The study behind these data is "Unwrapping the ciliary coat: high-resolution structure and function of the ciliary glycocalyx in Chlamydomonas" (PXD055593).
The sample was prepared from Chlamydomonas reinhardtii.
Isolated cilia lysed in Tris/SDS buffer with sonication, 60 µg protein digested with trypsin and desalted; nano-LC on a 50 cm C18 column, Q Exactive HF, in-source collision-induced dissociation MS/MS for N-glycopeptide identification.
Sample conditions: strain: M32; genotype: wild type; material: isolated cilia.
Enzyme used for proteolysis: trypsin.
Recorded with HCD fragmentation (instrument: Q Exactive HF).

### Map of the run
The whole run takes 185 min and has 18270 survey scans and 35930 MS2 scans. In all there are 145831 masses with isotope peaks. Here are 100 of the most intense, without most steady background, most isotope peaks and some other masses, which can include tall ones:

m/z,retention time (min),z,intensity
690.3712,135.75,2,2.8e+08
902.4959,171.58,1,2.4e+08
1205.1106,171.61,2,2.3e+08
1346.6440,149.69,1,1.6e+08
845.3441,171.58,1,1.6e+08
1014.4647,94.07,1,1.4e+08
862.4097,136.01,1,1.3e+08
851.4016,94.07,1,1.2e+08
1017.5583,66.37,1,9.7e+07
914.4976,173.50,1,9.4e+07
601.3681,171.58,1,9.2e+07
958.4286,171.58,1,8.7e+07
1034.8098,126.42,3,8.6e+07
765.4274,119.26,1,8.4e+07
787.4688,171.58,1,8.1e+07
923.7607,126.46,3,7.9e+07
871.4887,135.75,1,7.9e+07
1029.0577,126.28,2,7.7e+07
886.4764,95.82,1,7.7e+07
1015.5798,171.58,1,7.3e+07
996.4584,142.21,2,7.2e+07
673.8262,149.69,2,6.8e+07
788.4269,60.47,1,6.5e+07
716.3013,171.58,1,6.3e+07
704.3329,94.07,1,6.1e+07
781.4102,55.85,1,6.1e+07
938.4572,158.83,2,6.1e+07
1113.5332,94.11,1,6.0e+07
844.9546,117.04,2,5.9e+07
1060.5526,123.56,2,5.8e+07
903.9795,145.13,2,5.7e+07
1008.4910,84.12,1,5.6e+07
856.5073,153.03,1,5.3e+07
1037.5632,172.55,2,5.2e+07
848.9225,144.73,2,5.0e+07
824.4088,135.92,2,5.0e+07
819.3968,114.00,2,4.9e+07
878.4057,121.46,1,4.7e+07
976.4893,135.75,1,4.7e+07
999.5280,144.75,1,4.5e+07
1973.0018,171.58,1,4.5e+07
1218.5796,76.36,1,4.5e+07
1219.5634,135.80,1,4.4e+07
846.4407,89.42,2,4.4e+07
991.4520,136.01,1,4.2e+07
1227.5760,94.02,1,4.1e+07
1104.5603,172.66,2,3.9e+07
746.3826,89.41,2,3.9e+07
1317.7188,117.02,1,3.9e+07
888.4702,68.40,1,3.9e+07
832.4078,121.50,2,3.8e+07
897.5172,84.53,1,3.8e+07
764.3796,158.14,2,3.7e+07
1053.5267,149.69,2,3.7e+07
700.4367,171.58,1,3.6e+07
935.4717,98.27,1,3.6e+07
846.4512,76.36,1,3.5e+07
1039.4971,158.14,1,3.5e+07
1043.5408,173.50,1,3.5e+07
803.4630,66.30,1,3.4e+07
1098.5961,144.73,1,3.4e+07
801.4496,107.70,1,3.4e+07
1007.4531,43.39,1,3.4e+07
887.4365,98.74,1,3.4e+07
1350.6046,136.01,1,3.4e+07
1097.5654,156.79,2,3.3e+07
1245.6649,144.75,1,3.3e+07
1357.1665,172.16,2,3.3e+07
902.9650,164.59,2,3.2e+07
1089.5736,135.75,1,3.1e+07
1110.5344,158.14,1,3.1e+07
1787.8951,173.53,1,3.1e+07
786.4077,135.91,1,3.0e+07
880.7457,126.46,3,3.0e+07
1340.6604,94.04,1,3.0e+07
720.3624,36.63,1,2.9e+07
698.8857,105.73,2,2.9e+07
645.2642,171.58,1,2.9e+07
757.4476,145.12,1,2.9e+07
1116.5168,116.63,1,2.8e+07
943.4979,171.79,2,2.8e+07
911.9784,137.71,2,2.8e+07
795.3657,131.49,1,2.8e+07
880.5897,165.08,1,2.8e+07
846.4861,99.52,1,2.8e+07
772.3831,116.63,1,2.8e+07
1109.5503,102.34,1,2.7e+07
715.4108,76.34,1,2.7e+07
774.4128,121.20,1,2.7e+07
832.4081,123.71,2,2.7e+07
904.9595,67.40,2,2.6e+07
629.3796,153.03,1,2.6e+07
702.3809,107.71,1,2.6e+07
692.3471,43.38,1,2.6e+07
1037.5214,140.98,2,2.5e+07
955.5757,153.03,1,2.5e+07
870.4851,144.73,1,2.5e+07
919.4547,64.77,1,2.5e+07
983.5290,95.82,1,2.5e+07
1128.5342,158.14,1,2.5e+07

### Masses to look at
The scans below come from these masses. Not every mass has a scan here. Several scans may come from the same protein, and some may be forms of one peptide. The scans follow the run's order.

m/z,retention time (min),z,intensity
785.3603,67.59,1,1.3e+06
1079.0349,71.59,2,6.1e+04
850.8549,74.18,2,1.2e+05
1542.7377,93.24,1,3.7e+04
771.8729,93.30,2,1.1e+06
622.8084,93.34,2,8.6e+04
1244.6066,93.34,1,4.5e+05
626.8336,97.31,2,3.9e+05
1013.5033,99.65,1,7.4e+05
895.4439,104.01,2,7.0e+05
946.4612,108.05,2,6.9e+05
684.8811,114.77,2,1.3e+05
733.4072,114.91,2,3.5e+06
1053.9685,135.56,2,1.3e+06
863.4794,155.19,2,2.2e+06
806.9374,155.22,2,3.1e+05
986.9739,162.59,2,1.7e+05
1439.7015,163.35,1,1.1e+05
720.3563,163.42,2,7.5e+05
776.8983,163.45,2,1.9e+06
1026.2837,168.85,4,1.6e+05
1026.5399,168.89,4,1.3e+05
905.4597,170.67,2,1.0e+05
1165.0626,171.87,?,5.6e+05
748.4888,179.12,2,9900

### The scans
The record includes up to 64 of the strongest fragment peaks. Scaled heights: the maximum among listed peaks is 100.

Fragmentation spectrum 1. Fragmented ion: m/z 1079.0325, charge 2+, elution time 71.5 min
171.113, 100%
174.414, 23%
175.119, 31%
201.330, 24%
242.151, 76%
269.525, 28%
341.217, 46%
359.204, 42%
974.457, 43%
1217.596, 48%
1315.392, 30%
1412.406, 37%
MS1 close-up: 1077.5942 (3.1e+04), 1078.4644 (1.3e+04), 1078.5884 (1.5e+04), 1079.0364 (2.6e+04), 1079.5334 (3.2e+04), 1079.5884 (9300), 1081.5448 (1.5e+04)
Rank 1: AVAVVEDANATAAGGGGATSQPSR
Confidence: very likely, 90%
Peak annotations:
ion	m/z
b2	171.113
y1	175.119
b3	242.151
b4	341.217
y3	359.204
y11	974.457
y14	1217.596

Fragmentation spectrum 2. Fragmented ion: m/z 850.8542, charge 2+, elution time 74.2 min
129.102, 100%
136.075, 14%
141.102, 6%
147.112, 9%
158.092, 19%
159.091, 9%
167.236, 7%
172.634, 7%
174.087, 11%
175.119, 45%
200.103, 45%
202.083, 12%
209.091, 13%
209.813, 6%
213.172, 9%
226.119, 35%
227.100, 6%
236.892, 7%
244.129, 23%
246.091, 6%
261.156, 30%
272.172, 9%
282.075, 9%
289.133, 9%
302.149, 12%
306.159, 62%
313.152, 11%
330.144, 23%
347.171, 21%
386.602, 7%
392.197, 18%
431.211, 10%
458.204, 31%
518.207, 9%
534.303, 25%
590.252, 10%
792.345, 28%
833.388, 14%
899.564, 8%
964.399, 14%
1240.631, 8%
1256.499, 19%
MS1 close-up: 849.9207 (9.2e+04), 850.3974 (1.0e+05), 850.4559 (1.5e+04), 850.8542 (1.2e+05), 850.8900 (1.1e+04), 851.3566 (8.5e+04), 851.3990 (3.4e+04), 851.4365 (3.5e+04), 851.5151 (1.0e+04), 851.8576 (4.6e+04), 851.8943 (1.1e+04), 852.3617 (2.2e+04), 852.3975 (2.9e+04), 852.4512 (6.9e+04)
Rank 1: NSDKYEGDWANDMR
Confidence: very likely, 90%
Peak annotations:
ion	m/z
imm. Y	136.075
y1-NH3	158.092
imm. W	159.091
a2	174.087
y1	175.119
b2	202.083
y2-NH3	289.133
y2	306.159
y4-NH3	518.207
b5-H2O	590.252
y6	792.345
y8	964.399
y10	1256.499

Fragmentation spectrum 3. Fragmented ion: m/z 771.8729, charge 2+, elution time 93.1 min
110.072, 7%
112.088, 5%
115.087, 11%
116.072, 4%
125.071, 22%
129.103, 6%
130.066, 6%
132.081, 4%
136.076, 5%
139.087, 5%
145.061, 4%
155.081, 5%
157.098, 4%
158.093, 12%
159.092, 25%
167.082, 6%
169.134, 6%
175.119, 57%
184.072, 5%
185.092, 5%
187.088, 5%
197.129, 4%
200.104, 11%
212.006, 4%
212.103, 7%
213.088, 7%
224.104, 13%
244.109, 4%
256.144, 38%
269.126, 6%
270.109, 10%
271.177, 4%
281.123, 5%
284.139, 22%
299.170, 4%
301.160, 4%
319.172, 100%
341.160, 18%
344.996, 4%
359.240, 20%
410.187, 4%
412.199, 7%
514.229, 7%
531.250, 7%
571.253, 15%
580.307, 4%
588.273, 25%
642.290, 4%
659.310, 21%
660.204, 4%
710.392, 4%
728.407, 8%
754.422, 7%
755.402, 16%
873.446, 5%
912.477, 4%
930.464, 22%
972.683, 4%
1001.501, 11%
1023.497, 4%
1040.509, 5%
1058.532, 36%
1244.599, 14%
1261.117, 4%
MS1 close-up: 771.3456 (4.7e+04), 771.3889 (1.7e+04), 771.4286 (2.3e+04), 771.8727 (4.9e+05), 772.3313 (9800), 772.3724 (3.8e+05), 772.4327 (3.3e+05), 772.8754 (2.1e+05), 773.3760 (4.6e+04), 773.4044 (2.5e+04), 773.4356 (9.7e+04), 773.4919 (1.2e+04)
Rank 1: GGSPWGAGTLAGPDGSR
Confidence: near certain, 99%
Peak annotations:
ion	m/z
imm. R-NH3	112.088
int(GS)	145.061
int(GP)	155.081
int(SP-CO)	157.098
y1-NH3	158.093
imm. W	159.092
int(SP-H2O)	167.082
y1	175.119
b3-H2O	184.072
int(SP)	185.092
int(PD)	213.088
int(WG)	244.109
int(PW-CO)	256.144
int(GPD)	270.109
b4-H2O	281.123
int(PW)	284.139
y3-H2O	301.160
y3	319.172
int(PWG)	341.160
int(PWGA)	412.199
y5-NH3	514.229
y5	531.250
y6-NH3	571.253
y6	588.273
y7-NH3	642.290
y7	659.310
y9	873.446
y10	930.464
y11	1001.501
y12-H2O	1040.509
y12	1058.532
y13	1244.599

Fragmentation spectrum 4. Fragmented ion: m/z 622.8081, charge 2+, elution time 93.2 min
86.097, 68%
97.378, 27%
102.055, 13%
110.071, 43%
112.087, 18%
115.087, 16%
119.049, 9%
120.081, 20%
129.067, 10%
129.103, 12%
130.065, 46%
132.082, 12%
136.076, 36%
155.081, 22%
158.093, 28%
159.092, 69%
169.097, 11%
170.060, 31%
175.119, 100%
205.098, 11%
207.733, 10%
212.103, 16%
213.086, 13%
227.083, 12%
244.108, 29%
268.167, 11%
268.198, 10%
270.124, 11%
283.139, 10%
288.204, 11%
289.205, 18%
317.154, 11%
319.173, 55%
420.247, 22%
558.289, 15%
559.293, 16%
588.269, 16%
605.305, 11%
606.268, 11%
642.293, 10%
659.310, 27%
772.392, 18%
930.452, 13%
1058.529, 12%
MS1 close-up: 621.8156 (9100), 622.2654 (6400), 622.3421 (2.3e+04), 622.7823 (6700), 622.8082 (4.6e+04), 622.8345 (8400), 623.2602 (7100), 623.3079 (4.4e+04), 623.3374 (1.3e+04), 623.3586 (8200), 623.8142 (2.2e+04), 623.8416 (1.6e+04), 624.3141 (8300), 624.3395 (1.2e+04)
Relative to scan 3, the neutral mass is about 298.13 Da lighter. The peaks in common include that scan's y1, y3, y6, y7, y10 and y12.
Rank 1: WGAGTLAGPDGSR
Confidence: near certain, 99%
Peak annotations:
ion	m/z
imm. L/I	86.097
imm. R-NH3	112.087
int(GA)	129.067
int(GP)	155.081
y1-NH3	158.093
imm. W	159.092
y1	175.119
int(PD)	213.086
b2	244.108
y3	319.173
y6	588.269
y7-NH3	642.293
y7	659.310
y8	772.392
y10	930.452
y12	1058.529

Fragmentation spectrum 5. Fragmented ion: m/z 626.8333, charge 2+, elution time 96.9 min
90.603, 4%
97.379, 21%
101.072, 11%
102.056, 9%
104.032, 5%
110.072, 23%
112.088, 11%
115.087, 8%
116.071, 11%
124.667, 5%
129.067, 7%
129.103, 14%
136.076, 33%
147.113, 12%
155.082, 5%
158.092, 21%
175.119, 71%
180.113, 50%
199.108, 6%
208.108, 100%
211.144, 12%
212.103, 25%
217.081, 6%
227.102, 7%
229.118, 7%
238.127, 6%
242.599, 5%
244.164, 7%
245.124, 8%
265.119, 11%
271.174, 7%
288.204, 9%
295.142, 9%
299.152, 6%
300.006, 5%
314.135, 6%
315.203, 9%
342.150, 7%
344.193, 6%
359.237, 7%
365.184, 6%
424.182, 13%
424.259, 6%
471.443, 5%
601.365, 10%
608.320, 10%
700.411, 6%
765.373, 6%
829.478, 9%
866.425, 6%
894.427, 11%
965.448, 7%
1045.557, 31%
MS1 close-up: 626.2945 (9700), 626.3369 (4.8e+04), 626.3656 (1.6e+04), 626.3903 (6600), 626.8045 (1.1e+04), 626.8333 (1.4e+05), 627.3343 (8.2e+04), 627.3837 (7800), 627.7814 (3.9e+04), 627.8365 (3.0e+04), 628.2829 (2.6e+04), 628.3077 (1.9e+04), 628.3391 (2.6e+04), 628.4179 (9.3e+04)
Rank 1: QPS(-18.01)EVELEALR
Confidence: long shot, 15%
Alternatives: QPSE(-18.01)VELEALR, long shot, 10%; something unlisted, likely, 75%
Peak annotations for the first candidate:
ion	m/z
a1	101.072
imm. E	102.056
imm. R-NH3	112.088
y1-NH3	158.092
y1	175.119
b2-H2O	208.108
int(EV)	229.118
y2-NH3	271.174
y2	288.204
b3	295.142
y3	359.237
b4	424.182
y5	601.365
b7	765.373
y7	829.478
a8	866.425
b8	894.427
b9	965.448

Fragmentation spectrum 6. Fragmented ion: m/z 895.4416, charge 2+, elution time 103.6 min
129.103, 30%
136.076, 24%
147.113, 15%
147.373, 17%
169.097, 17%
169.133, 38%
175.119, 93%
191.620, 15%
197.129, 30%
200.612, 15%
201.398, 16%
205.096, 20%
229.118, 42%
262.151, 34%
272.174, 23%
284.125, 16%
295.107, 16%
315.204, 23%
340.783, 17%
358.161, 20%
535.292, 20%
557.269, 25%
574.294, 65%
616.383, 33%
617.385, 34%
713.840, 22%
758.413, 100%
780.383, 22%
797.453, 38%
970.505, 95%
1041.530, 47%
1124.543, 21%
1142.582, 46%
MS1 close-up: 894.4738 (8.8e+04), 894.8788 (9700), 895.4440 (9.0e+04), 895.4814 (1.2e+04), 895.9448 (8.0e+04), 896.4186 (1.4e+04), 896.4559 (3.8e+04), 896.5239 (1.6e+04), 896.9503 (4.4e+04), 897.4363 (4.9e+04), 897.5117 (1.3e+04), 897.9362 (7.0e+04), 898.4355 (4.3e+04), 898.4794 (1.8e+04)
Rank 1: FGEGGSLTAPDALPSAGSR
Confidence: very likely, 90%
Peak annotations:
ion	m/z
int(AP)	169.097
y1	175.119
b2	205.096
y2	262.151
int(APD)	284.125
y6-NH3	557.269
y6	574.294
y8	758.413
y10	970.505
y11	1041.530
y12	1142.582

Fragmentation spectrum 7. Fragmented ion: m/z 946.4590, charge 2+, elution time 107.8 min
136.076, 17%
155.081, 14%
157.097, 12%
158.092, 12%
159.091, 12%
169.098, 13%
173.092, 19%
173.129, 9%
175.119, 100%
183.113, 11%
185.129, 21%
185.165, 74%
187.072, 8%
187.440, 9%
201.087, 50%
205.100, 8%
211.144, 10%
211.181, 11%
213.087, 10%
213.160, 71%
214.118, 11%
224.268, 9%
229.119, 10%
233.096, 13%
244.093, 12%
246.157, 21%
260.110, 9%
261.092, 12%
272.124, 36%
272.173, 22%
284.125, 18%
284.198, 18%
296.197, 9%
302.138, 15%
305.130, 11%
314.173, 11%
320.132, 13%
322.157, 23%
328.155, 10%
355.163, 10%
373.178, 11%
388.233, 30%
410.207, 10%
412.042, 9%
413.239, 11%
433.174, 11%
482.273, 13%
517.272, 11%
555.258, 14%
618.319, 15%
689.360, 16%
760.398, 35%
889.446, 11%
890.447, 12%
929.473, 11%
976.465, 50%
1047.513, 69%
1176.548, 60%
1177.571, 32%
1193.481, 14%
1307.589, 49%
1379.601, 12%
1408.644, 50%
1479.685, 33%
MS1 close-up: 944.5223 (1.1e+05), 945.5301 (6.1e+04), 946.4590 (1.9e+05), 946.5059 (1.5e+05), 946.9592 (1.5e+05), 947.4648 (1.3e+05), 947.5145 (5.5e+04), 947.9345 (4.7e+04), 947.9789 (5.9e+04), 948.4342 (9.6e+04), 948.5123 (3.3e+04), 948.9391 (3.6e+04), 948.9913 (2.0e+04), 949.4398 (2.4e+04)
Rank 1: VLAEATMEASEAATEAAAR
Confidence: near certain, 99%
Peak annotations:
ion	m/z
int(AT-H2O)	155.081
y1-NH3	158.092
int(AT)	173.092
y1	175.119
int(LA)	185.129
a2	185.165
int(AE)	201.087
int(TM-CO)	205.100
b2	213.160
int(AAA)	214.118
int(TM)	233.096
y2	246.157
int(ME)	261.092
int(AEA)	272.124
int(EAT-H2O)	284.125
b3	284.198
int(EAT)	302.138
int(LAE)	314.173
y4	388.233
b4	413.239
int(EATM)	433.174
y5	517.272
y6	618.319
y7	689.360
y8	760.398
y9	889.446
y9 isotope	890.447
y10	976.465
y11	1047.513
y12	1176.548
y13	1307.589
y14	1408.644
y15	1479.685

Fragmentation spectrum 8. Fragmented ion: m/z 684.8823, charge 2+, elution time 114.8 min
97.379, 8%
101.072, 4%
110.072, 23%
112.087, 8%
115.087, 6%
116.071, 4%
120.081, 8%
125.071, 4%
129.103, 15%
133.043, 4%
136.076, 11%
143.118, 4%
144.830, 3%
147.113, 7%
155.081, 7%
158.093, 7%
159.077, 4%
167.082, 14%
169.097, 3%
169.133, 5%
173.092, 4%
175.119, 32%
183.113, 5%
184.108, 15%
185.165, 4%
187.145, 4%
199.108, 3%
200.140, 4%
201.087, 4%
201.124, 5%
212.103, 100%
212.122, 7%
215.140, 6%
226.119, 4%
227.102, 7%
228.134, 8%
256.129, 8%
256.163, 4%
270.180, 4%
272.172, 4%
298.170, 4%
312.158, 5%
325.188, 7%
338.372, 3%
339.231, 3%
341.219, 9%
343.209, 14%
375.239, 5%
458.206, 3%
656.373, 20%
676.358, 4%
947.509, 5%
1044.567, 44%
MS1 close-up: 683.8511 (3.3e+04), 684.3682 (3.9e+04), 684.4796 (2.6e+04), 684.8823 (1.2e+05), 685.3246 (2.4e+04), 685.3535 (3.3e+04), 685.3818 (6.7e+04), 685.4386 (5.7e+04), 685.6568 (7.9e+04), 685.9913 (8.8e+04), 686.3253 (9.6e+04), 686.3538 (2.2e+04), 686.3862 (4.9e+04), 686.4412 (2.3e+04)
Rank 1: PNIPGTLTAESLR
Confidence: near certain, 99%
Peak annotations:
ion	m/z
imm. R-NH3	112.087
int(PG)	155.081
y1-NH3	158.093
int(GT)	159.077
int(TA)	173.092
y1	175.119
int(SL-H2O)	183.113
a2	184.108
int(TL-CO)	187.145
int(NI-CO)	200.140
int(AE)	201.087
int(SL)	201.124
b2	212.103
int(TL)	215.140
int(NI)	228.134
int(PGT)	256.129
b3	325.188
y3	375.239
y6	676.358
y9	947.509
y10	1044.567

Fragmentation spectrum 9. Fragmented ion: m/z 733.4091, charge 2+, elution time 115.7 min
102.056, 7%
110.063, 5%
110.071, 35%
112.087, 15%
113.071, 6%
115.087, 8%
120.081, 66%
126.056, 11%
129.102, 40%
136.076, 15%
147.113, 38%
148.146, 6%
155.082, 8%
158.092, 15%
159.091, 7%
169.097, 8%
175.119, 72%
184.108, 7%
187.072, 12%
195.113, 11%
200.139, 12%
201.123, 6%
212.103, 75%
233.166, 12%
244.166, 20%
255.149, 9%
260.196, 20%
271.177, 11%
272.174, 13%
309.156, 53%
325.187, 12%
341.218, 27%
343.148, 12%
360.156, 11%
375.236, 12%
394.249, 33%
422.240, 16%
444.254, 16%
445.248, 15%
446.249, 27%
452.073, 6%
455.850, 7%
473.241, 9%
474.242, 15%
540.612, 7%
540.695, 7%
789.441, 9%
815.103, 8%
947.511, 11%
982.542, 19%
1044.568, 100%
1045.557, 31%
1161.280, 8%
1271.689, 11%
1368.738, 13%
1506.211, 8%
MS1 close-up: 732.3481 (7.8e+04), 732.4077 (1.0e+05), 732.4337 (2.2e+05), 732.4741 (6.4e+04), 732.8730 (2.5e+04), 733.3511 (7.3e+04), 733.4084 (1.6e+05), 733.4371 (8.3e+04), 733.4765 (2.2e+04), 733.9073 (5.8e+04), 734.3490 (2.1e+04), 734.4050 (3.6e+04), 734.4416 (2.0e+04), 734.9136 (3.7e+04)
Against scan 8, this peptide measures about 97.05 Da heavier. Recurring here: that scan's y1, y3, y9 and y10. Shifted by that mass: scan 8's b2 to 309.156 (b3 here), b3 to 422.240 (b4 here).
Rank 1: PPNIPGTLTAESLR
Confidence: near certain, 99%
Peak annotations:
ion	m/z
imm. E	102.056
imm. R-NH3	112.087
y1-NH3	158.092
y1	175.119
b2	195.113
y2-NH3	271.177
b3	309.156
int(PNI)	325.187
y3	375.236
b4	422.240
y7	789.441
y9	947.511
y10	1044.568
y12	1271.689
y13	1368.738

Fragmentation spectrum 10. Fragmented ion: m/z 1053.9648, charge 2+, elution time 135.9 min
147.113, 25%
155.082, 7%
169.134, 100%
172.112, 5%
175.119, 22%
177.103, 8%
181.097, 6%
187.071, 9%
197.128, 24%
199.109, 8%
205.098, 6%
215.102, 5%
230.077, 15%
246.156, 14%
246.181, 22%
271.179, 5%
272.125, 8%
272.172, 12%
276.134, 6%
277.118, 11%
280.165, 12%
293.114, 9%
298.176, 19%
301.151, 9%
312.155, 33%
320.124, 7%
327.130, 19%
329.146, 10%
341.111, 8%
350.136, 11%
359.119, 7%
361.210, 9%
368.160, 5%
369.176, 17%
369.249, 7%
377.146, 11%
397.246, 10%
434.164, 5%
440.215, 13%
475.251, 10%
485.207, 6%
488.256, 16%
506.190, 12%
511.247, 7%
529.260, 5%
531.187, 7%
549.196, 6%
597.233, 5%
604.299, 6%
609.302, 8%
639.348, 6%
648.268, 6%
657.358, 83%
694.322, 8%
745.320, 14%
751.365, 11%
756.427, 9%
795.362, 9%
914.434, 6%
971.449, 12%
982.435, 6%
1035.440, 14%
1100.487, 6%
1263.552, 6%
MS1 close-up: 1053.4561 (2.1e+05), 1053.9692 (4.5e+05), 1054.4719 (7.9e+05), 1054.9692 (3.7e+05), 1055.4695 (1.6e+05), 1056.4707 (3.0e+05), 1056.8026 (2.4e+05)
Rank 1: PVDGFGGDVYEGYFENDVK
Confidence: near certain, 99%
Peak annotations:
ion	m/z
y1	147.113
a2	169.134
b2	197.128
int(GGD)	230.077
y2	246.181
int(VDG)	272.125
b3	312.155
int(DGF)	320.124
int(NDV)	329.146
int(END-H2O)	341.111
int(YEG)	350.136
int(END)	359.119
y3	361.210
int(GYF)	368.160
b4	369.176
int(DGFG)	377.146
y4	475.251
int(FEND)	506.190
y5	604.299
b8	745.320
y6	751.365
y7	914.434
y8	971.449
y9	1100.487
y10	1263.552

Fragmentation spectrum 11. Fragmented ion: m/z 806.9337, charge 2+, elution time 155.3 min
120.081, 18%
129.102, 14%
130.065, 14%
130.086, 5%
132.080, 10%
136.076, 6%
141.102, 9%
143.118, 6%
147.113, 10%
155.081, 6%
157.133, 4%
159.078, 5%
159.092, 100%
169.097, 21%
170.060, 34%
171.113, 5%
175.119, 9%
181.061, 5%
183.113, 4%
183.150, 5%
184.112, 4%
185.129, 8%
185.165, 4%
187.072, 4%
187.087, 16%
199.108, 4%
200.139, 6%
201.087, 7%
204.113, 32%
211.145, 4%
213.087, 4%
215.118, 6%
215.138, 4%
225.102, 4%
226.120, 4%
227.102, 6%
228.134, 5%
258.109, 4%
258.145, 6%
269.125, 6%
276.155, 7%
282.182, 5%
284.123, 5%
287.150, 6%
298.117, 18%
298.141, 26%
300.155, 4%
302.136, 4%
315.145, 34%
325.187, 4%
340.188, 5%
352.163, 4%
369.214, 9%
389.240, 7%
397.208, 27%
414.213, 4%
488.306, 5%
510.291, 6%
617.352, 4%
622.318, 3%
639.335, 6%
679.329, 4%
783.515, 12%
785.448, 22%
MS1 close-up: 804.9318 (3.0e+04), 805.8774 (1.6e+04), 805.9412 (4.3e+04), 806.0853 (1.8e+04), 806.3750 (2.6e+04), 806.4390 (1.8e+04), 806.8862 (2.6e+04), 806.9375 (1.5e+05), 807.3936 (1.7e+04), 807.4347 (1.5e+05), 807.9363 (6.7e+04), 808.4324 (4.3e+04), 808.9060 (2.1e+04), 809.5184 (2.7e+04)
Rank 1: WQVAETLPAEVLEK
Confidence: near certain, 99%
Peak annotations:
ion	m/z
y1-H2O	129.102
y1-NH3	130.086
y1	147.113
imm. W	159.092
y2-H2O	258.145
y2	276.155
int(LPA)	282.182
int(AET-H2O)	284.123
a2	287.150
b2-NH3	298.117
int(PAE)	298.141
int(VAE)	300.155
int(AET)	302.136
b2	315.145
y3	389.240
int(PAEV)	397.208
b3	414.213
y4	488.306
int(PAEVL)	510.291
y5	617.352
int(PAEVLE)	639.335
y7	785.448

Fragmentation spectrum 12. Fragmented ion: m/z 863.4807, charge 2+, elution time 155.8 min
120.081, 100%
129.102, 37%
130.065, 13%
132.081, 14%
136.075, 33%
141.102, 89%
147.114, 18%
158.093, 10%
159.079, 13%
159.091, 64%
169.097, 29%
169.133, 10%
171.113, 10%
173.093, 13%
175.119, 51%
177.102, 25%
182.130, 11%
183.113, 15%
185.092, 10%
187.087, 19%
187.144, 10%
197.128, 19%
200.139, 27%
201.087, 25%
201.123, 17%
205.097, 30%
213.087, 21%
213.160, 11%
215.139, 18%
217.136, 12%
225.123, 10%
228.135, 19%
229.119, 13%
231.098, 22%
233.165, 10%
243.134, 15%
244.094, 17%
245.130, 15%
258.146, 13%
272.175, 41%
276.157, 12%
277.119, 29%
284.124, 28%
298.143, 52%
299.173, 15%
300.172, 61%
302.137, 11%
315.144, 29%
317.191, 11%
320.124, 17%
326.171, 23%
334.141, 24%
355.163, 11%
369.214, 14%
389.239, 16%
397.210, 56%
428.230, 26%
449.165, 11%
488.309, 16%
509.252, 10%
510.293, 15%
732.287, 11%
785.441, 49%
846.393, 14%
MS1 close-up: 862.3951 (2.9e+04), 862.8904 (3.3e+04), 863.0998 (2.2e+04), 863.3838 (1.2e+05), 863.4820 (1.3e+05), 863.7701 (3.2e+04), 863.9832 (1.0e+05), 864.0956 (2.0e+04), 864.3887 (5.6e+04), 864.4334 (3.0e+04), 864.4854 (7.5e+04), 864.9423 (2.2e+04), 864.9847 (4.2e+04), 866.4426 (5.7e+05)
Compared with scan 11, this peptide measures about 113.09 Da heavier. The peaks in common include scan 11's y1, y2, y3, y4 and y7. Shifted by that mass: that scan's b2 to 428.230 (b3 here).
Rank 1: IWQVAETLPAEVLEK
Confidence: near certain, 99%
Peak annotations:
ion	m/z
y1-H2O	129.102
y1	147.114
imm. W	159.091
y2-H2O	258.146
a2	272.175
y2	276.157
int(AET-H2O)	284.124
int(PAE)	298.143
int(QVA)	299.173
b2	300.172
int(AET)	302.137
y3	389.239
int(PAEV)	397.210
b3	428.230
y4	488.309
int(PAEVL)	510.293
y7	785.441

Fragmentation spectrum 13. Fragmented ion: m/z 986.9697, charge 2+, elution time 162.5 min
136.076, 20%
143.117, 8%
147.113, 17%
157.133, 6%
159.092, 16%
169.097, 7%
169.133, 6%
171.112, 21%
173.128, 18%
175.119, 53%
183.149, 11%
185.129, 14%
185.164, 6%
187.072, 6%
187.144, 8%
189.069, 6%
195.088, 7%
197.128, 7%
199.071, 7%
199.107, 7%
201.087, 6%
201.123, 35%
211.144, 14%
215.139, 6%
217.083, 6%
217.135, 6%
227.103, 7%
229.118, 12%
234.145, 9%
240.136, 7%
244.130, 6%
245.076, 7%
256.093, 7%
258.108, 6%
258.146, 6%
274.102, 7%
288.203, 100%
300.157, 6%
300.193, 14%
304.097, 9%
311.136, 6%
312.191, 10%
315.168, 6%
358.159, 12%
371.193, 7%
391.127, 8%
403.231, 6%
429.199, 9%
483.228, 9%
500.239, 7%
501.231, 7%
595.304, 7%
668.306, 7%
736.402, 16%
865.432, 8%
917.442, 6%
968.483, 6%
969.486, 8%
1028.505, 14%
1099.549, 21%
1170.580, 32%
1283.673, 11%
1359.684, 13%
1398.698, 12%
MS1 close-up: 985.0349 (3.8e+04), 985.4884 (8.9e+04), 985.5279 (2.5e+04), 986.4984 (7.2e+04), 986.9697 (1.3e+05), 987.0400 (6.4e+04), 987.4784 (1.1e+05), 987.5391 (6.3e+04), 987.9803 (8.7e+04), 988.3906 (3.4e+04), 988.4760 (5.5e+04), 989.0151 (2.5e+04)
Rank 1: LGESGMDLAAYEGYLDLR
Confidence: near certain, 99%
Peak annotations:
ion	m/z
imm. Y	136.076
a2	143.117
int(LA-CO)	157.133
b2	171.112
y1	175.119
int(LA)	185.129
int(GE)	187.072
int(GM)	189.069
int(ES-H2O)	199.071
int(DL-CO)	201.123
int(ES)	217.083
int(DL)	229.118
int(GES-H2O)	256.093
int(GES)	274.102
y2	288.203
b3	300.157
int(GMD)	304.097
int(DLAA)	371.193
int(SGMD)	391.127
y3	403.231
y6	736.402
y7	865.432
y8	1028.505
y9	1099.549
y10	1170.580
y11	1283.673
y12	1398.698

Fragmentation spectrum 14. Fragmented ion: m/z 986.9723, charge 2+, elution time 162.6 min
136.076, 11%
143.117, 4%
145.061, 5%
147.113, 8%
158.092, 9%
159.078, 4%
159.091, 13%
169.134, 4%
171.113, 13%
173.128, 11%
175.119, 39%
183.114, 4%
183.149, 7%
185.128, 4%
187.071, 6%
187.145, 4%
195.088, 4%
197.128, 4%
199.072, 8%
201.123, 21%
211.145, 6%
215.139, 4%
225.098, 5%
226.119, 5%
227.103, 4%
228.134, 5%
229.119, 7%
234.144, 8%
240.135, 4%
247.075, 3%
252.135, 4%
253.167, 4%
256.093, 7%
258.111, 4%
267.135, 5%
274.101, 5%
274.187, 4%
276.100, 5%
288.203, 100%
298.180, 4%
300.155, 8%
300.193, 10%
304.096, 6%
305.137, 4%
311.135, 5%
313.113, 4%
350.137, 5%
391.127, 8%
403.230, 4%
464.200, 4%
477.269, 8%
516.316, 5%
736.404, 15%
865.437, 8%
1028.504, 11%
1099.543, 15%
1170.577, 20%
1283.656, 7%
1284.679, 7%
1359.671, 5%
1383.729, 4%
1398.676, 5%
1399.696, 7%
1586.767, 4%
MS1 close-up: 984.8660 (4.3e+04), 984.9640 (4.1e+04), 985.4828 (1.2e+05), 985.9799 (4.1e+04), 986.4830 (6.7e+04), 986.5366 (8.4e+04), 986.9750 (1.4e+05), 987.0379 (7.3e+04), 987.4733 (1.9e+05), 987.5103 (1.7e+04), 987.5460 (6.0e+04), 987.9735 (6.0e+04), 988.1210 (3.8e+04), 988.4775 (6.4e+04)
Same precursor as scan 13 and at about the same time. Shared peaks include that scan's y3, y6, y7, y8, y9, y10, y11 and y12.
Rank 1: LGESGMDLAAYEGYLDLR
Confidence: near certain, 99%
Peak annotations:
ion	m/z
imm. Y	136.076
a2	143.117
int(SG)	145.061
y1-NH3	158.092
int(GE-CO)	159.078
b2	171.113
y1	175.119
int(LA)	185.128
int(GE)	187.071
int(DL-CO)	201.123
int(DL)	229.119
int(MD)	247.075
int(GES-H2O)	256.093
int(GES)	274.101
int(SGM)	276.100
y2	288.203
b3	300.155
int(GMD)	304.096
int(YEG)	350.137
int(SGMD)	391.127
y3	403.230
y4	516.316
y6	736.404
y7	865.437
y8	1028.504
y9	1099.543
y10	1170.577
y11	1283.656
y12	1398.676
y14	1586.767

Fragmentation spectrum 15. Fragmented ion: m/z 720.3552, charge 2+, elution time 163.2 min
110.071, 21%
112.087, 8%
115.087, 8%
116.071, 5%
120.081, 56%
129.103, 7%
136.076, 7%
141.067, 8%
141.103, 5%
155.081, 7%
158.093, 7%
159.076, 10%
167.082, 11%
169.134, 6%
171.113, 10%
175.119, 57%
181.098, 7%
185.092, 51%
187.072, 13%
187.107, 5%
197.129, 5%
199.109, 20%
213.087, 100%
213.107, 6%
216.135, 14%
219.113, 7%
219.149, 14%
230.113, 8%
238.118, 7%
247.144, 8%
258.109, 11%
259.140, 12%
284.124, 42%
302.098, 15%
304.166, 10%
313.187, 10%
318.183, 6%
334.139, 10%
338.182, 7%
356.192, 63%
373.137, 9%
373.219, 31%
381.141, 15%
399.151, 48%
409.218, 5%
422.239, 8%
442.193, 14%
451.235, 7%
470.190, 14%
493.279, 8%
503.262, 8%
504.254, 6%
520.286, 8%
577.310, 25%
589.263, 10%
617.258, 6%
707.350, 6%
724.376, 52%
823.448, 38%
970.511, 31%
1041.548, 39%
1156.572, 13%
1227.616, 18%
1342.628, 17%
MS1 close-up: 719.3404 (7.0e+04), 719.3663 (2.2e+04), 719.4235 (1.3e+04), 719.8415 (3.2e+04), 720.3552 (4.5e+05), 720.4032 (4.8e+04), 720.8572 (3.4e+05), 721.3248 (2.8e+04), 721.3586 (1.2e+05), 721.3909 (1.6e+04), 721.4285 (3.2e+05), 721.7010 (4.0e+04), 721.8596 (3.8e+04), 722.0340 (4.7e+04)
Rank 1: PDADAFVFGFPTR
Confidence: near certain, 99%
Peak annotations:
ion	m/z
imm. R-NH3	112.087
imm. F	120.081
y1-NH3	158.093
int(DA-CO)	159.076
int(PT-CO)	171.113
y1	175.119
int(PT-H2O)	181.098
a2	185.092
int(DA)	187.072
int(PT)	199.109
b2	213.087
int(AF)	219.113
int(FV-CO)	219.149
int(FV)	247.144
int(ADA)	258.109
y2-NH3	259.140
b3	284.124
int(DAD)	302.098
int(VFG)	304.166
int(AFV)	318.183
int(DAF)	334.139
y3-NH3	356.192
int(DADA)	373.137
y3	373.219
b4-H2O	381.141
b4	399.151
a5	442.193
int(FVFG)	451.235
b5	470.190
y4-NH3	503.262
y4	520.286
y5	577.310
a6	589.263
b6	617.258
y6-NH3	707.350
y6	724.376
y7	823.448
y8	970.511
y9	1041.548
y10	1156.572
y11	1227.616
y12	1342.628

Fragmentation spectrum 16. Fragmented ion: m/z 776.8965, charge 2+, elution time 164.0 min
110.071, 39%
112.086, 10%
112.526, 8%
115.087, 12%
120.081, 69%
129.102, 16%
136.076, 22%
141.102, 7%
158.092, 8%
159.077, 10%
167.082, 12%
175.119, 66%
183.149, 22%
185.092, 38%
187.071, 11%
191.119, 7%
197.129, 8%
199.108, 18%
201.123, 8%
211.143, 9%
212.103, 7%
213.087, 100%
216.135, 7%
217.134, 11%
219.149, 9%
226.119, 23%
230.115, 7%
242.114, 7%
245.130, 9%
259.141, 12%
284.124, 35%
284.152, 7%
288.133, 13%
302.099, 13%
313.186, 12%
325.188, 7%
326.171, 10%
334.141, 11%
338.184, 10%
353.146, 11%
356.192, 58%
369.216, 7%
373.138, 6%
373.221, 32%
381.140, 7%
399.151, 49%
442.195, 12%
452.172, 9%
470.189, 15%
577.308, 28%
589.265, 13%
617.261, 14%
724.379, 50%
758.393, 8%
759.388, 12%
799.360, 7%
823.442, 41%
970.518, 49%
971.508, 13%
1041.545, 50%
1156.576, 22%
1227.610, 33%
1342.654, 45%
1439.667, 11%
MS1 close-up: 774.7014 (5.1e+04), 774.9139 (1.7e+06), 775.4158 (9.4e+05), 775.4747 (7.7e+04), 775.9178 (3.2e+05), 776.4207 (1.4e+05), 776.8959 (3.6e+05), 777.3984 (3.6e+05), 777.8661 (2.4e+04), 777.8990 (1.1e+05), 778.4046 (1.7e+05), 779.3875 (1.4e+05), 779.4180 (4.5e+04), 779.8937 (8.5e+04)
Compared with scan 15, this peptide measures about 113.08 Da heavier. Recurring here: scan 15's y5, y6, y7, y8, y9, y10, y11 and y12. Moved by the same mass: scan 15's b2 to 326.171 (b3 here).
Rank 1: LPDADAFVFGFPTR
Confidence: near certain, 99%
Peak annotations:
ion	m/z
imm. R-NH3	112.086
imm. F	120.081
y1-NH3	158.092
int(DA-CO)	159.077
y1	175.119
a2	183.149
int(PD-CO)	185.092
int(DA)	187.071
int(PT)	199.108
b2	211.143
int(PD)	213.087
int(FP-CO)	217.134
int(FP)	245.130
y2-NH3	259.141
int(PDA)	284.124
int(DAD)	302.099
b3	326.171
int(DAF)	334.141
y3-NH3	356.192
y3	373.221
int(PDAD)	399.151
int(PDADA)	470.189
y5	577.308
y6	724.379
y7	823.442
y8	970.518
y9	1041.545
y10	1156.576
y11	1227.610
y12	1342.654
y13	1439.667

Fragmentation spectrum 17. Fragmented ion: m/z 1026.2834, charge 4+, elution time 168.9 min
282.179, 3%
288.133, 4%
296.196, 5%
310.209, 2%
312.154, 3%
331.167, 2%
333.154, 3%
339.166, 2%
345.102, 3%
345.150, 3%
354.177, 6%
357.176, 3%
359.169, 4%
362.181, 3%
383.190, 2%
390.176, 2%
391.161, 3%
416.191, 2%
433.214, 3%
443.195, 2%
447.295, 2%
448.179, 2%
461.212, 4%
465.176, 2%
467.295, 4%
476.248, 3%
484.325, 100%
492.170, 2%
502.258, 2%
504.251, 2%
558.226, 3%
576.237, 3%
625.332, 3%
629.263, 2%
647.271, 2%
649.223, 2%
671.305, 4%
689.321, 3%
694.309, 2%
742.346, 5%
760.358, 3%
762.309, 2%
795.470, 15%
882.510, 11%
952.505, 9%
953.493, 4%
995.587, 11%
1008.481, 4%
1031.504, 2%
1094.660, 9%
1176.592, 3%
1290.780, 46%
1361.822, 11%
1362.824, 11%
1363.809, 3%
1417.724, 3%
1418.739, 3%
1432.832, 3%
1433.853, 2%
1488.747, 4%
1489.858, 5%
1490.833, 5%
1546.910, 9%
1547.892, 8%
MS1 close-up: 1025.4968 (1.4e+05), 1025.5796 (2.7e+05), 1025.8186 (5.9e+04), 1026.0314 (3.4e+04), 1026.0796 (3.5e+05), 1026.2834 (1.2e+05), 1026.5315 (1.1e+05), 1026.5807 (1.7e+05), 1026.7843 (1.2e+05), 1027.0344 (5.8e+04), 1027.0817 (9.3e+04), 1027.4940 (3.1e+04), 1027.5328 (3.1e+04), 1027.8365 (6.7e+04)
Rank 1: AQPQQPDGAPATVPLAQSLGLTQDEVAGALSHPMVHELAR via the M+1 peak
Confidence: toss-up, 50%
Alternatives: something unlisted, toss-up, 50%
Peak annotations:
ion	m/z
y5	625.332
y8	952.505
y10	1176.592
y13	1417.724
y13 isotope	1418.739
y14	1488.747

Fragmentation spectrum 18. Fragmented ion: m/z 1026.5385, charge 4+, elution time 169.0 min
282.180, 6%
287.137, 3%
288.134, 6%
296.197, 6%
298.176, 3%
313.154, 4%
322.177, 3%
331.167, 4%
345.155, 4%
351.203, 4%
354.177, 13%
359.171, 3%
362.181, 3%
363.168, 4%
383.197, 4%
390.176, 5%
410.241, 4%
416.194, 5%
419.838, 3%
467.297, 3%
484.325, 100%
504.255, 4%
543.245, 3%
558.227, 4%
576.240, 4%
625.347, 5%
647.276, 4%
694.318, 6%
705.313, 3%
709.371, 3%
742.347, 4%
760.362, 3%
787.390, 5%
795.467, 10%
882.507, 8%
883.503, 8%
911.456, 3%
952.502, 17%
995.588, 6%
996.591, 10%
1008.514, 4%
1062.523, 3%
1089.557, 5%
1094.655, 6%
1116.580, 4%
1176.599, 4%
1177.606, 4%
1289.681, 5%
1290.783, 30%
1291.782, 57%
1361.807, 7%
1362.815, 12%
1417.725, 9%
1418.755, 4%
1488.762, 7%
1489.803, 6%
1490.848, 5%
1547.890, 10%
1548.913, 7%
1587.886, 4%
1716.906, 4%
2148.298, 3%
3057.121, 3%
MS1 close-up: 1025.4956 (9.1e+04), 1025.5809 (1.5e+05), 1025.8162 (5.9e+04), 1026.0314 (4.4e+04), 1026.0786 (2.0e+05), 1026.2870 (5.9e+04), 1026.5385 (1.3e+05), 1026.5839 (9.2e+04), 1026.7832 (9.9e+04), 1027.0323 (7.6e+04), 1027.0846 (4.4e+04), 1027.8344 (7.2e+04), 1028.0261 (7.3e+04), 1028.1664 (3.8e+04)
Rank 1: AQPQQPDGAPATVPLAQSLGLTQDEVAGALSHPMVHELAR via the M+2 peak
Confidence: toss-up, 55%
Alternatives: something unlisted, toss-up, 45%
Peak annotations:
ion	m/z
y5	625.347
y13++	709.371
y8	952.502
y9	1089.557
y10	1176.599
y10 isotope	1177.606
y11	1289.681
y13	1417.725
y14	1488.762
y16	1716.906

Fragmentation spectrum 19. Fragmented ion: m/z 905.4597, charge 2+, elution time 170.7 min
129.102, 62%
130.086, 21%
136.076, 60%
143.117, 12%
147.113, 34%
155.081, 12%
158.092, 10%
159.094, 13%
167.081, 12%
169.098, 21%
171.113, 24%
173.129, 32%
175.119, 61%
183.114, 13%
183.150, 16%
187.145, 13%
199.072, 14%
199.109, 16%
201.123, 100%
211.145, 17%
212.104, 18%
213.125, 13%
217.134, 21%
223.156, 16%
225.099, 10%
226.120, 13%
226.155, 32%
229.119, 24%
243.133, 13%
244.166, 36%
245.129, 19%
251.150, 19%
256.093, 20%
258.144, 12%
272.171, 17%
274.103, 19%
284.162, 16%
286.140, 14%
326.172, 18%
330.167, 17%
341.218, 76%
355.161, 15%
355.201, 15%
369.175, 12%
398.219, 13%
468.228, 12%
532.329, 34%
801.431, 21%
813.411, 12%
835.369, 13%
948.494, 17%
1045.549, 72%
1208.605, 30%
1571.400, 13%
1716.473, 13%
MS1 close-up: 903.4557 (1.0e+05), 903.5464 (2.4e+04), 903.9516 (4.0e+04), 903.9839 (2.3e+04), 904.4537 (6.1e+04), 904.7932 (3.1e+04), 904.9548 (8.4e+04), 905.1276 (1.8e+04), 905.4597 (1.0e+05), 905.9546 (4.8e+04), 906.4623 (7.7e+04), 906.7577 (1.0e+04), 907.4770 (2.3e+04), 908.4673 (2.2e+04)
Rank 1: DIGDTVYPFGPDLIMR via the M+1 peak
Confidence: near certain, 98%
Peak annotations:
ion	m/z
imm. Y	136.076
y1-NH3	158.092
y1	175.119
a2	201.123
b2	229.119
int(GDT-H2O)	256.093
a3	258.144
int(GDT)	274.103
b3	286.140
int(PDL)	326.172
y4	532.329
y7	801.431
y8	948.494
y9	1045.549
y10	1208.605

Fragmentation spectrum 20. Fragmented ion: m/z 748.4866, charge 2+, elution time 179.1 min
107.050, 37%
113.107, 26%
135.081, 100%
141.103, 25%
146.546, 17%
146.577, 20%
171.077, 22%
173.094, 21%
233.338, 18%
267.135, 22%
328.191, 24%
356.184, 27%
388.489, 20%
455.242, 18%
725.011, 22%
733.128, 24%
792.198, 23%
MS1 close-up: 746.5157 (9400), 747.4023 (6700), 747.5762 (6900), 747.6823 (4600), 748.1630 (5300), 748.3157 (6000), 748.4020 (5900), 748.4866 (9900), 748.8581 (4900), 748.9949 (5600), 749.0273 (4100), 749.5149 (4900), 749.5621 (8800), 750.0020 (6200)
Rank 1: TALNKVLALLNVVK
Confidence: toss-up, 60%
Alternatives: something unlisted, toss-up, 40%
Peak annotations:
ion	m/z
b2	173.094

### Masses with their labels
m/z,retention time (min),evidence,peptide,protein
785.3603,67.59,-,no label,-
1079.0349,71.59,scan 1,AVAVVEDANATAAGGGGATSQPSR,PAS domain-containing protein (A0A2K3D9S2)
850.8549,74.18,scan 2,NSDKYEGDWANDMR,MORN repeat-containing protein 3 (A0A2K3DJP7)
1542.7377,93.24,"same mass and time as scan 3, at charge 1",GGSPWGAGTLAGPDGSR,NAD(P)H dehydrogenase (quinone) (A8I0H0)
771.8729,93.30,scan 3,GGSPWGAGTLAGPDGSR,NAD(P)H dehydrogenase (quinone) (A8I0H0)
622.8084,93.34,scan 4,WGAGTLAGPDGSR,NAD(P)H dehydrogenase (quinone) (A8I0H0)
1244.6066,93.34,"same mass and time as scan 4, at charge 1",WGAGTLAGPDGSR,NAD(P)H dehydrogenase (quinone) (A8I0H0)
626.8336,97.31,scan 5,QPS(-18.01)EVELEALR (only a guess),"NAD(P)H dehydrogenase (quinone) (A8I0H0), if the peptide is right"
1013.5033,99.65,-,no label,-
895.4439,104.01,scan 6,FGEGGSLTAPDALPSAGSR,EF-hand domain-containing protein (A8HNF2)
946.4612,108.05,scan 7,VLAEATMEASEAATEAAAR,MORN repeat-containing protein 3 (A0A2K3DJP7)
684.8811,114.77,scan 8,PNIPGTLTAESLR,MORN repeat-containing protein 3 (A0A2K3DJP7)
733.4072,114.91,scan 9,PPNIPGTLTAESLR,MORN repeat-containing protein 3 (A0A2K3DJP7)
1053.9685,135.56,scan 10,PVDGFGGDVYEGYFENDVK,MORN repeat-containing protein 3 (A0A2K3DJP7)
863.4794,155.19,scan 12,IWQVAETLPAEVLEK,a variant or close relative of NAD(P)H dehydrogenase (quinone) (A8I0H0)
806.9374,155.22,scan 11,WQVAETLPAEVLEK,a variant or close relative of NAD(P)H dehydrogenase (quinone) (A8I0H0)
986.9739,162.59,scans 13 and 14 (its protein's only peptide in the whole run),LGESGMDLAAYEGYLDLR,asparagine--tRNA ligase (A0A2K3DYJ4) (rests on one peptide)
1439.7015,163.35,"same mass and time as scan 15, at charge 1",PDADAFVFGFPTR,NAD(P)H dehydrogenase (quinone) (A8I0H0)
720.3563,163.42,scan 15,PDADAFVFGFPTR,NAD(P)H dehydrogenase (quinone) (A8I0H0)
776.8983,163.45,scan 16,LPDADAFVFGFPTR,NAD(P)H dehydrogenase (quinone) (A8I0H0)
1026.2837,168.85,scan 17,AQPQQPDGAPATVPLAQSLGLTQDEVAGALSHPMVHELAR via the M+1 peak (uncertain),"EF-hand domain-containing protein (A8HNF2), if the peptide is right"
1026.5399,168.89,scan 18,AQPQQPDGAPATVPLAQSLGLTQDEVAGALSHPMVHELAR via the M+2 peak (uncertain),"EF-hand domain-containing protein (A8HNF2), if the peptide is right"
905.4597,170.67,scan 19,DIGDTVYPFGPDLIMR via the M+1 peak,PAS domain-containing protein (A0A2K3D9S2)
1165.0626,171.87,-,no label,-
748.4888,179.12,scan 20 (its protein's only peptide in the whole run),TALNKVLALLNVVK (uncertain),"rps2, if the peptide is right (rests on one peptide)"

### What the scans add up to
- Scans 1 and 19: 2 peptides of PAS domain-containing protein (CHLRE_10g429750v5, A0A2K3D9S2). These scans cover residues 1268-1291 and 1987-2002 of its 2865 residues.
- Scans 2, 7, 8, 9 and 10: 5 peptides of MORN repeat-containing protein 3 (CHLRE_07g328350v5, A0A2K3DJP7). These scans cover residues 2-15, 66-79, 141-159 and 236-254 of its 256 residues.
- Scans 3, 4, 11, 12, 15 and 16: 6 peptides of NAD(P)H dehydrogenase (quinone) (CHLRE_10g456000v5, A8I0H0) or of its close relatives. Scan 5 may belong here too.